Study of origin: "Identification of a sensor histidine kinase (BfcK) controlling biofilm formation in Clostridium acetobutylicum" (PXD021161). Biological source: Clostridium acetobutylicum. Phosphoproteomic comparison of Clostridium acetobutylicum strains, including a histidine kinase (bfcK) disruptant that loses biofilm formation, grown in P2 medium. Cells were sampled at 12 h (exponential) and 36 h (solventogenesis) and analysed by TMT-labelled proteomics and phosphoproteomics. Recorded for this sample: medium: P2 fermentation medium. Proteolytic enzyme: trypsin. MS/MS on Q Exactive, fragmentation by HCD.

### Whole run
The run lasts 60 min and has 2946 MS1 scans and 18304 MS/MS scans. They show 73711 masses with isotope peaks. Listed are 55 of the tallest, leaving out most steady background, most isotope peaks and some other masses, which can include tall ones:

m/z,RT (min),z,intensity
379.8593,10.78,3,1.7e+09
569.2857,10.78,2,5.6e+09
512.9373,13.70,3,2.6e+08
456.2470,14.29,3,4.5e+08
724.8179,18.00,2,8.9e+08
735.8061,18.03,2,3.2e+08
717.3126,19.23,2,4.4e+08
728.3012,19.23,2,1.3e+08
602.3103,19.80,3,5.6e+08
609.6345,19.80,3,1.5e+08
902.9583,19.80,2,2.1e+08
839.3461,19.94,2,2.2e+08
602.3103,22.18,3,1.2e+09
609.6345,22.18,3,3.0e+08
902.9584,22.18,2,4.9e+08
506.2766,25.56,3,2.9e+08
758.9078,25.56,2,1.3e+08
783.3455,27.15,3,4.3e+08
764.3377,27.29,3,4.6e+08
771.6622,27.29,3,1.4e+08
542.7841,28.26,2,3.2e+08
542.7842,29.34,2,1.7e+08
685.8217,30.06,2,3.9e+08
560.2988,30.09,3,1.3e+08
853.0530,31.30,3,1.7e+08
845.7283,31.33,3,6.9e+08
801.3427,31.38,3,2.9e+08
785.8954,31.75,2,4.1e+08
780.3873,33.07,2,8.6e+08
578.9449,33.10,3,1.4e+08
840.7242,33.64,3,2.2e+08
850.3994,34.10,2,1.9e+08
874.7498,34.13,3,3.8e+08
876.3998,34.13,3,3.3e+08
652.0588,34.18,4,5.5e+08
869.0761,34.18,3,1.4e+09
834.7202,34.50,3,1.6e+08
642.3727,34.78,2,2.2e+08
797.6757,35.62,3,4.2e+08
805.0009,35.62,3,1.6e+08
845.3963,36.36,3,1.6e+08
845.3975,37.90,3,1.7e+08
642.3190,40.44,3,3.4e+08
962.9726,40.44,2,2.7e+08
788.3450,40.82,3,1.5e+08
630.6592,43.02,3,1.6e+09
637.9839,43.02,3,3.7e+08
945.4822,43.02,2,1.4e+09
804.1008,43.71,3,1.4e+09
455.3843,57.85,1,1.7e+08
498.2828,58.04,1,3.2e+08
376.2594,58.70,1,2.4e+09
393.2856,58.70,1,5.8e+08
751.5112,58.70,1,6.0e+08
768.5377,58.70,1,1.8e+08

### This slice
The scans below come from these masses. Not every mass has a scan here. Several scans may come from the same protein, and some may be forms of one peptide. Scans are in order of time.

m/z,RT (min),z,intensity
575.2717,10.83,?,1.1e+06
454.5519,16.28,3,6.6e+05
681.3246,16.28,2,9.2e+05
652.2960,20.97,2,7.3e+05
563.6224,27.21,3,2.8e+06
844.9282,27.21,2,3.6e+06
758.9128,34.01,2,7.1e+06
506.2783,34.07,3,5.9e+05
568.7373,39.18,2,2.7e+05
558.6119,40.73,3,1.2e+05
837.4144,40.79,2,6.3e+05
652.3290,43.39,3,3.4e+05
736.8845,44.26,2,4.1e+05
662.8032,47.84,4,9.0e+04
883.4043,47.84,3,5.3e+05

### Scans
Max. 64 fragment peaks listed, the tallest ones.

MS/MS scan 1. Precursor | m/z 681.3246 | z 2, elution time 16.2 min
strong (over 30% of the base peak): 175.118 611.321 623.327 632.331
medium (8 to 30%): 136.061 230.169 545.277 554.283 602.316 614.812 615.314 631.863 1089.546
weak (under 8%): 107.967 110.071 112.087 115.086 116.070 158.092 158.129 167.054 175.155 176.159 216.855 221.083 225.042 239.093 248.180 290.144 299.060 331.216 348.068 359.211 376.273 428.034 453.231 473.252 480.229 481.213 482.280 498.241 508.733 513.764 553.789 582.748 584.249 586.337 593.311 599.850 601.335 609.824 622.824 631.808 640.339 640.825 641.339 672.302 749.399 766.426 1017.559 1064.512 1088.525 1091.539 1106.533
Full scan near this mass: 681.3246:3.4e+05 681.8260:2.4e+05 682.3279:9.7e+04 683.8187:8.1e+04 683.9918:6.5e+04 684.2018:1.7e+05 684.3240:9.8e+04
ID: (tmt)-ENLYS(ph)RDR [99%]
Source protein: ATP phosphoribosyltransferase regulatory subunit (hisZ, Q97KI4)
Peak assignments: [(175.118, "y1 +R"), (290.144, "y2 +D"), (359.211, "b1 +(tmt)-E"), (473.252, "b2 +N"), (586.337, "b3 +L"), (749.399, "b4 +Y"), (158.092, "y1-17"), (453.231, "y7-98(2+)"), (1089.546, "b7-98"), (545.277, "b7-98(2+)"), (331.216, "a1"), (632.331, "p-98(2+)"), (112.087, "imm(R-17)"), (230.169, "cleaved tag")]

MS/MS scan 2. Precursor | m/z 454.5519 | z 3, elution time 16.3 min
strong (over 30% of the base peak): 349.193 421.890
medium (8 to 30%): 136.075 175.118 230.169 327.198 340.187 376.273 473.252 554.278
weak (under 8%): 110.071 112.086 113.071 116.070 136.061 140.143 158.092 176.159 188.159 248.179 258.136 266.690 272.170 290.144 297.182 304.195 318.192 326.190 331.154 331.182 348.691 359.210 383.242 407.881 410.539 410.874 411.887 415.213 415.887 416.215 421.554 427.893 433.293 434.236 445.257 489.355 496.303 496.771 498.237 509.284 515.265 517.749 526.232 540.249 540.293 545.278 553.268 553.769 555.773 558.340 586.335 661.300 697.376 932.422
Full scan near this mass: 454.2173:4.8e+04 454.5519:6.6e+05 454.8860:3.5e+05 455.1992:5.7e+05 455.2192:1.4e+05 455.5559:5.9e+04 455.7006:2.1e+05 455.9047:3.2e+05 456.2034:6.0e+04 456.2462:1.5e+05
Same neutral mass as scan 1, at another charge and at about the same time. The peaks in common include scan 1's b1, b2, b3, y1 and y2.
ID: (tmt)-ENLYS(ph)RDR [95%]
Source protein: ATP phosphoribosyltransferase regulatory subunit (hisZ, Q97KI4)
Peak assignments: [(175.118, "y1 +R"), (290.144, "y2 +D"), (359.210, "b1 +(tmt)-E"), (473.252, "b2 +N"), (586.335, "b3 +L"), (158.092, "y1-17"), (515.265, "y4-98"), (258.136, "y4-98(2+)"), (545.278, "b7-98(2+)"), (445.257, "a2"), (558.340, "a3"), (421.890, "p-98(3+)"), (112.086, "imm(R-17)"), (136.075, "imm(Y)"), (230.169, "cleaved tag")]

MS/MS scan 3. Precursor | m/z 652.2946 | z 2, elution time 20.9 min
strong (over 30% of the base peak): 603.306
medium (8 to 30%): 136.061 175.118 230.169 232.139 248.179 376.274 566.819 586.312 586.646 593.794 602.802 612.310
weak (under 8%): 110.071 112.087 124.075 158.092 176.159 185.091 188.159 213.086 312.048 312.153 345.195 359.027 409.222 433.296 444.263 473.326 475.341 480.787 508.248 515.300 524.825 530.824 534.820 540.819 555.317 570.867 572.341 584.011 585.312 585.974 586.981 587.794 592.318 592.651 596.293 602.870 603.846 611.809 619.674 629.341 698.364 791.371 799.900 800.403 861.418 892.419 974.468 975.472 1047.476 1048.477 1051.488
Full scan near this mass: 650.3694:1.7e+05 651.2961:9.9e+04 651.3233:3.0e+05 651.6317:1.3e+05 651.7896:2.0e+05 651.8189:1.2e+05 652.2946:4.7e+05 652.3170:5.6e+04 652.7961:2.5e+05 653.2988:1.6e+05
ID: (tmt)-DVANS(ph)FEGR [75%]
Source protein: Fe-S oxidoreductase (CA_C0767, Q97KZ9), if the peptide is right
Peak assignments: [(175.118, "y1 +R"), (232.139, "y2 +G"), (508.248, "y4 +FE"), (345.195, "b1 +(tmt)-D"), (444.263, "b2 +V"), (515.300, "b3 +A"), (629.341, "b4 +N"), (158.092, "y1-17"), (861.418, "y8-98"), (612.310, "b4-17"), (698.364, "b5-98"), (974.468, "b7-98"), (603.306, "p-98(2+)"), (112.087, "imm(R-17)"), (230.169, "cleaved tag"), (975.472, "b7-98 13C")]

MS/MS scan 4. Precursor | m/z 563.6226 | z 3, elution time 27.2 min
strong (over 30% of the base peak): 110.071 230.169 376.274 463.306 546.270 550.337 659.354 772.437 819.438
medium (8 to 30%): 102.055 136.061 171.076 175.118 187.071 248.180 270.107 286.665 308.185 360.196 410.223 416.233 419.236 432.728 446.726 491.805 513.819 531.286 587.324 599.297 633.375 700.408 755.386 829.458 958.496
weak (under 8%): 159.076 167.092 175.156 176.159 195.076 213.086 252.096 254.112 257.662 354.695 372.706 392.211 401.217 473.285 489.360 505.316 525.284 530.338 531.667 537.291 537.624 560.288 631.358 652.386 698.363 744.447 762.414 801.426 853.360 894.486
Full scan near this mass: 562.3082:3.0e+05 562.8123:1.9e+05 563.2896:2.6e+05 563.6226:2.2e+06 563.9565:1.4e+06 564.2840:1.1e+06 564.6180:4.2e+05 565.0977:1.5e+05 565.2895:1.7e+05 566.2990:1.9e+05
ID: (tmt)-NSDLIGET(ph)SSK(tmt) [90%]; alternatively (tmt)-NSDLIGETS(ph)SK(tmt) [5%]
Same sequence; the site is what is uncertain.
Source protein: ATP phosphoribosyltransferase regulatory subunit (hisZ, Q97KI4)
Peak assignments (top candidate): [(376.274, "y1 +K(tmt)"), (463.306, "y2 +S"), (550.337, "y3 +S"), (546.270, "b3 +(tmt)-NSD"), (659.354, "b4 +L"), (772.437, "b5 +I"), (829.458, "b6 +G"), (958.496, "b7 +E"), (633.375, "y4-98"), (762.414, "y5-98"), (819.438, "y6-98"), (410.223, "y6-98(2+)"), (631.358, "a4"), (744.447, "a5"), (159.076, "int(GE-28)"), (187.071, "int(GE)"), (102.055, "imm(E)"), (230.169, "cleaved tag")]

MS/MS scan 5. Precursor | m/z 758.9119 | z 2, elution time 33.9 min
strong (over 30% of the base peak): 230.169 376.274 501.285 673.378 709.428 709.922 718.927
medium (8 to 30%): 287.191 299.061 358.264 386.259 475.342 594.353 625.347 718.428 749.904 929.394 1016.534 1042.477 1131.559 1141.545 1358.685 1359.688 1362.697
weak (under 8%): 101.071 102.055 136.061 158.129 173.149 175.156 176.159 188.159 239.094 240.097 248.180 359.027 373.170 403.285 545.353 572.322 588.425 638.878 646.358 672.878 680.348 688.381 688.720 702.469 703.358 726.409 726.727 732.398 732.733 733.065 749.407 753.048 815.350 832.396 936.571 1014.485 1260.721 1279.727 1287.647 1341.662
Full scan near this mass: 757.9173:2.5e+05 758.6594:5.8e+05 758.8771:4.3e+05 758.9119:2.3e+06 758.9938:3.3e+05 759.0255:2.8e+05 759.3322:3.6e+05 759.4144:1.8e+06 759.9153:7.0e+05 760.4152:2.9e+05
ID: (tmt)-GVDAY(ph)NIVK(tmt) [99%]
Source protein: GGGtGRT protein (CA_C2564, Q97G10)
Peak assignments: [(376.274, "y1 +K(tmt)"), (475.342, "y2 +V"), (588.425, "y3 +I"), (702.469, "y4 +N"), (1016.534, "y6 +AY(ph)"), (1131.559, "y7 +D"), (287.191, "b1 +(tmt)-G"), (386.259, "b2 +V"), (501.285, "b3 +D"), (572.322, "b4 +A"), (815.350, "b5 +Y(ph)"), (929.394, "b6 +N"), (1042.477, "b7 +I"), (1141.545, "b8 +V"), (358.264, "a2"), (1014.485, "a7"), (709.922, "p-98(2+)"), (749.904, "p-18(2+)"), (230.169, "cleaved tag")]

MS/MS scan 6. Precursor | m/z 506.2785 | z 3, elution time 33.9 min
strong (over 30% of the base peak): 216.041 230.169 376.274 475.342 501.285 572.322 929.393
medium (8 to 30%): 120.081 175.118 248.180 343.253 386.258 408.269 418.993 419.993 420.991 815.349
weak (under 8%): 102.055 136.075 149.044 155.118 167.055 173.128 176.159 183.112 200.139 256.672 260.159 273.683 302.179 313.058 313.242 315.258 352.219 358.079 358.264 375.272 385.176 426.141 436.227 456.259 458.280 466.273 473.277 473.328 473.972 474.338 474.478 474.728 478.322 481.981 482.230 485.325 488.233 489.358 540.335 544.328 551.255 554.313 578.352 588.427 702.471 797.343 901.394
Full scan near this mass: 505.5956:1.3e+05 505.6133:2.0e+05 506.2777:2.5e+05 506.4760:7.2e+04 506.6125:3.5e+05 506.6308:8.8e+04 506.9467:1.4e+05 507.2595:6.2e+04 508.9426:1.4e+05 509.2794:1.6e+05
The same neutral mass as scan 5, in a different charge state and at about the same time. Shared peaks include that scan's b3, b4, b5, b6, y1, y2, y3 and y4.
ID: (tmt)-GVDAY(ph)NIVK(tmt) [99%]
Source protein: GGGtGRT protein (CA_C2564, Q97G10)
Peak assignments: [(376.274, "y1 +K(tmt)"), (475.342, "y2 +V"), (588.427, "y3 +I"), (702.471, "y4 +N"), (386.258, "b2 +(tmt)-GV"), (501.285, "b3 +D"), (572.322, "b4 +A"), (815.349, "b5 +Y(ph)"), (929.393, "b6 +N"), (554.313, "b4-18"), (797.343, "b5-18"), (358.264, "a2"), (544.328, "a4"), (901.394, "a6"), (358.079, "int(Y(ph)N)"), (136.075, "imm(Y)"), (216.041, "imm(Y(ph))"), (230.169, "cleaved tag")]

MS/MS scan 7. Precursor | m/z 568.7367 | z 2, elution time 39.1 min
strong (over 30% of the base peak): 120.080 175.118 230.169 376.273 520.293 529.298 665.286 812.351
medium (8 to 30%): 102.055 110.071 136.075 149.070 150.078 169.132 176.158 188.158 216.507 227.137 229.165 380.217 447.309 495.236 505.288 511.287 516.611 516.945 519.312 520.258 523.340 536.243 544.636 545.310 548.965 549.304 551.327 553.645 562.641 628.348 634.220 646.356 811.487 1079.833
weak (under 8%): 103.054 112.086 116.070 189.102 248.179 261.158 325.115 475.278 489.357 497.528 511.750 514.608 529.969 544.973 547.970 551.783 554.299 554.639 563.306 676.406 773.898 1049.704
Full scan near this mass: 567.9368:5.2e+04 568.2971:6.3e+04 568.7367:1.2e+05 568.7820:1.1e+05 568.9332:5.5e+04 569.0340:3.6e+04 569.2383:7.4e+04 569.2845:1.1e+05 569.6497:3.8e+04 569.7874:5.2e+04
ID: (ac)-ALFES(ph)YER [75%]
Source protein: GGGtGRT protein (CA_C2564, Q97G10), if the peptide is right
Peak assignments: [(175.118, "y1 +R"), (634.220, "y4 +S(ph)YE"), (227.137, "b2 +(ac)-AL"), (536.243, "y4-98"), (665.286, "y5-98"), (812.351, "y6-98"), (102.055, "imm(E)"), (112.086, "imm(R-17)"), (120.080, "imm(F)"), (136.075, "imm(Y)")]

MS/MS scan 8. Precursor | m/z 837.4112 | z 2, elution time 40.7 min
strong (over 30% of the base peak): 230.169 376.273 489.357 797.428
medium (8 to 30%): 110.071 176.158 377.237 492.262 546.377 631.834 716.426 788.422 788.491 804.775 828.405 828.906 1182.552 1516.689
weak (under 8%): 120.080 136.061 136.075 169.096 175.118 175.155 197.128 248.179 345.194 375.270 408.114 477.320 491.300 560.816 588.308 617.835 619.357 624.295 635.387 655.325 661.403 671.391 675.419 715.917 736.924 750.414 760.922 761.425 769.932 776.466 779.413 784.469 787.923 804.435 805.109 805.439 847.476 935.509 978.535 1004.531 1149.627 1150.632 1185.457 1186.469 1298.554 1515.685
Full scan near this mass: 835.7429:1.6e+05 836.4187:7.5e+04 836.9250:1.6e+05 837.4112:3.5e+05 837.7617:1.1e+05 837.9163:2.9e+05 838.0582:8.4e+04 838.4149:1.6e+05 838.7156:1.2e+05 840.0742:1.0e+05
ID: (tmt)-FDYY(ph)TGELK(tmt) [95%]; alternatively (tmt)-FDY(ph)YTGELK(tmt) [5%]
Same sequence; the site is what is uncertain.
Source protein: GGGtGRT protein (CA_C2564, Q97G10)
Peak assignments (top candidate): [(376.273, "y1 +K(tmt)"), (489.357, "y2 +L"), (675.419, "y4 +GE"), (776.466, "y5 +T"), (1182.552, "y7 +YY(ph)"), (377.237, "b1 +(tmt)-F"), (492.262, "b2 +D"), (655.325, "b3 +Y"), (1185.457, "b7"), (1298.554, "b8 +L"), (788.422, "p-98(2+)"), (828.405, "p-18(2+)"), (120.080, "imm(F)"), (136.075, "imm(Y)"), (230.169, "cleaved tag"), (828.906, "p-18(2+) 13C"), (1186.469, "b7 13C")]

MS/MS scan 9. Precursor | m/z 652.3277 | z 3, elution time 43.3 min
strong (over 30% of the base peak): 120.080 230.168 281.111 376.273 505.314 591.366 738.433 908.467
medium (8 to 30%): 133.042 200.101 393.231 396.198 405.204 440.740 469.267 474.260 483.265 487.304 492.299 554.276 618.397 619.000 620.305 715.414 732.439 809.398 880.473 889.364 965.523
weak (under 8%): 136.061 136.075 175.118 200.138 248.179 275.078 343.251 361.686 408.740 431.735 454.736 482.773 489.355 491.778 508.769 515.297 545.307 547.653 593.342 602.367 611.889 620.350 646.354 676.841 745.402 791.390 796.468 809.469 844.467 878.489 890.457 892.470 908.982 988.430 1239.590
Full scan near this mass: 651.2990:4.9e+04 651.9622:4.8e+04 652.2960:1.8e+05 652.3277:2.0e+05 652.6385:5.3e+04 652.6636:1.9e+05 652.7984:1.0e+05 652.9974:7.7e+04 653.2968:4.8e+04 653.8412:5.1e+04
ID: (tmt)-YVVFAS(ph)SC(cam)NIEK(tmt) [75%]; alternatively (tmt)-YVVFASS(ph)C(cam)NIEK(tmt) [20%]
Same sequence; the site is what is uncertain.
Source protein: ATP phosphoribosyltransferase regulatory subunit (hisZ, Q97KI4)
Peak assignments (top candidate): [(376.273, "y1 +K(tmt)"), (505.314, "y2 +E"), (618.397, "y3 +I"), (732.439, "y4 +N"), (892.470, "y5 +C(cam)"), (393.231, "b1 +(tmt)-Y"), (492.299, "b2 +V"), (591.366, "b3 +V"), (738.433, "b4 +F"), (809.469, "b5 +A"), (487.304, "y2-18"), (715.414, "y4-17"), (878.489, "b6-98"), (965.523, "b7-98"), (1239.590, "b9-98"), (275.078, "int(C(cam)N)"), (120.080, "imm(F)"), (133.042, "imm(C(cam))"), (136.075, "imm(Y)"), (230.168, "cleaved tag")]

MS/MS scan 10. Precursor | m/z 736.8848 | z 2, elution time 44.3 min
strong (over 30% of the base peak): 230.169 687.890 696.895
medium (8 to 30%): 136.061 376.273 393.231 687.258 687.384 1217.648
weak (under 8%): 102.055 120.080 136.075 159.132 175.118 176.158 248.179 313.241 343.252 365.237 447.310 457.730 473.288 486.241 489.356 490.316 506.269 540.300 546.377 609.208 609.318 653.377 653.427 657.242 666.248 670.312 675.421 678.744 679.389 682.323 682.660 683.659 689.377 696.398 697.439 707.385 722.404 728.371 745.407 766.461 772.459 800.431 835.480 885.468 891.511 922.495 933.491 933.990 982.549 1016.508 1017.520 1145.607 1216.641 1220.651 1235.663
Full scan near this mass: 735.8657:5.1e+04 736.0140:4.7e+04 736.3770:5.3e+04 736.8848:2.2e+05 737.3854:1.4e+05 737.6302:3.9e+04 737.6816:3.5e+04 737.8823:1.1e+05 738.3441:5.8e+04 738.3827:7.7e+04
ID: (tmt)-YFS(ph)LYNK(tmt) [95%]
Source protein: Fe-S oxidoreductase (CA_C0767, Q97KZ9)
Peak assignments: [(376.273, "y1 +K(tmt)"), (490.316, "y2 +N"), (653.377, "y3 +Y"), (766.461, "y4 +L"), (393.231, "b1 +(tmt)-Y"), (540.300, "b2 +F"), (473.288, "y2-17"), (835.480, "y5-98"), (982.549, "y6-98"), (609.318, "b3-98"), (722.404, "b4-98"), (885.468, "b5-98"), (365.237, "a1"), (687.890, "p-98(2+)"), (728.371, "p-17(2+)"), (120.080, "imm(F)"), (136.075, "imm(Y)"), (230.169, "cleaved tag")]

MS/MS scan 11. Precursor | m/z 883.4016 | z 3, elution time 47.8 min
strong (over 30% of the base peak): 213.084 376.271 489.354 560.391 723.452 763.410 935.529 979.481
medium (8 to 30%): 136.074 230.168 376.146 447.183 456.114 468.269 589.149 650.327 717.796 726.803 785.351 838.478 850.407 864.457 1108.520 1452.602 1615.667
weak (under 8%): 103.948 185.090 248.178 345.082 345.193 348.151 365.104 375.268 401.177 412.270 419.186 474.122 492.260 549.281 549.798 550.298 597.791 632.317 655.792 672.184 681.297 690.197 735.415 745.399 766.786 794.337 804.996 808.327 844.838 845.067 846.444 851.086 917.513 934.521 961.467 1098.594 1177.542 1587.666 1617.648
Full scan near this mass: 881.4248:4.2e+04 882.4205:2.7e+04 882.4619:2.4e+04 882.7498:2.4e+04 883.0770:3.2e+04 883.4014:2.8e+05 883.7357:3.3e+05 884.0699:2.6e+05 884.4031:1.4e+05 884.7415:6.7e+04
ID: (tmt)-DFGTLTDES(ph)C(cam)DYPDYALK(tmt) [99%]
Source protein: Ribose 5-phosphate isomerase, RpiB (CA_C2880, Q97F72)
Peak assignments: [(376.271, "y1 +K(tmt)"), (489.354, "y2 +L"), (560.391, "y3 +A"), (723.452, "y4 +Y"), (838.478, "y5 +D"), (935.529, "y6 +P"), (468.269, "y6(2+)"), (1098.594, "y7 +Y"), (549.798, "y7(2+)"), (345.193, "b1 +(tmt)-D"), (492.260, "b2 +F"), (549.281, "b3 +G"), (650.327, "b4 +T"), (763.410, "b5 +L"), (864.457, "b6 +T"), (979.481, "b7 +D"), (1108.520, "b8 +E"), (917.513, "y6-18"), (632.317, "b4-18"), (745.399, "b5-18"), (846.444, "b6-18"), (961.467, "b7-18"), (1177.542, "b9-98"), (1452.602, "b11-98"), (1615.667, "b12-98"), (735.415, "a5"), (185.090, "int(PD-28)"), (213.084, "int(PD)"), (376.146, "int(DYP)"), (447.183, "int(PDYA)"), (136.074, "imm(Y)"), (230.168, "cleaved tag"), (550.298, "y7(2+) 13C")]

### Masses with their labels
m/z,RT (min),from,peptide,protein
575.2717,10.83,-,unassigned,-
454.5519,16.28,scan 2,(tmt)-ENLYS(ph)RDR,hisZ
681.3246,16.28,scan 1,(tmt)-ENLYS(ph)RDR,hisZ
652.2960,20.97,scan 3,(tmt)-DVANS(ph)FEGR (uncertain),"Fe-S oxidoreductase (Q97KZ9), if the peptide is right"
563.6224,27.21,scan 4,(tmt)-NSDLIGET(ph)SSK(tmt) (site uncertain),hisZ
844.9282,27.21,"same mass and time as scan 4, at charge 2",(tmt)-NSDLIGET(ph)SSK(tmt) (site uncertain),hisZ
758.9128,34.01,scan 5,(tmt)-GVDAY(ph)NIVK(tmt),GGGtGRT protein (Q97G10)
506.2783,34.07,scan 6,(tmt)-GVDAY(ph)NIVK(tmt),GGGtGRT protein (Q97G10)
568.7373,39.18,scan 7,(ac)-ALFES(ph)YER (uncertain),"GGGtGRT protein (Q97G10), if the peptide is right"
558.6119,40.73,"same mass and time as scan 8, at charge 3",(tmt)-FDYY(ph)TGELK(tmt) (site uncertain),GGGtGRT protein (Q97G10)
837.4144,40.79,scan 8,(tmt)-FDYY(ph)TGELK(tmt) (site uncertain),GGGtGRT protein (Q97G10)
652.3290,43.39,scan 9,(tmt)-YVVFAS(ph)SC(cam)NIEK(tmt) (site uncertain),hisZ
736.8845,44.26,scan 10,(tmt)-YFS(ph)LYNK(tmt),Fe-S oxidoreductase (Q97KZ9)
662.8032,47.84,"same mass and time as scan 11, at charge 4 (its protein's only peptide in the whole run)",(tmt)-DFGTLTDES(ph)C(cam)DYPDYALK(tmt),"Ribose 5-phosphate isomerase, RpiB (Q97F72) (rests on one peptide)"
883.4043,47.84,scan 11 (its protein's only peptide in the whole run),(tmt)-DFGTLTDES(ph)C(cam)DYPDYALK(tmt),"Ribose 5-phosphate isomerase, RpiB (Q97F72) (rests on one peptide)"

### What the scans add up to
- Scans 1, 2, 4 and 9: 3 peptides of ATP phosphoribosyltransferase regulatory subunit (hisZ, Q97KI4). These scans cover residues 204-214 and 332-351 of its 407 residues.
- Scans 5, 6 and 8: 2 peptides of GGGtGRT protein (CA_C2564, Q97G10). These scans cover residues 37-45 and 177-185 of its 333 residues. Scan 7 may belong here too.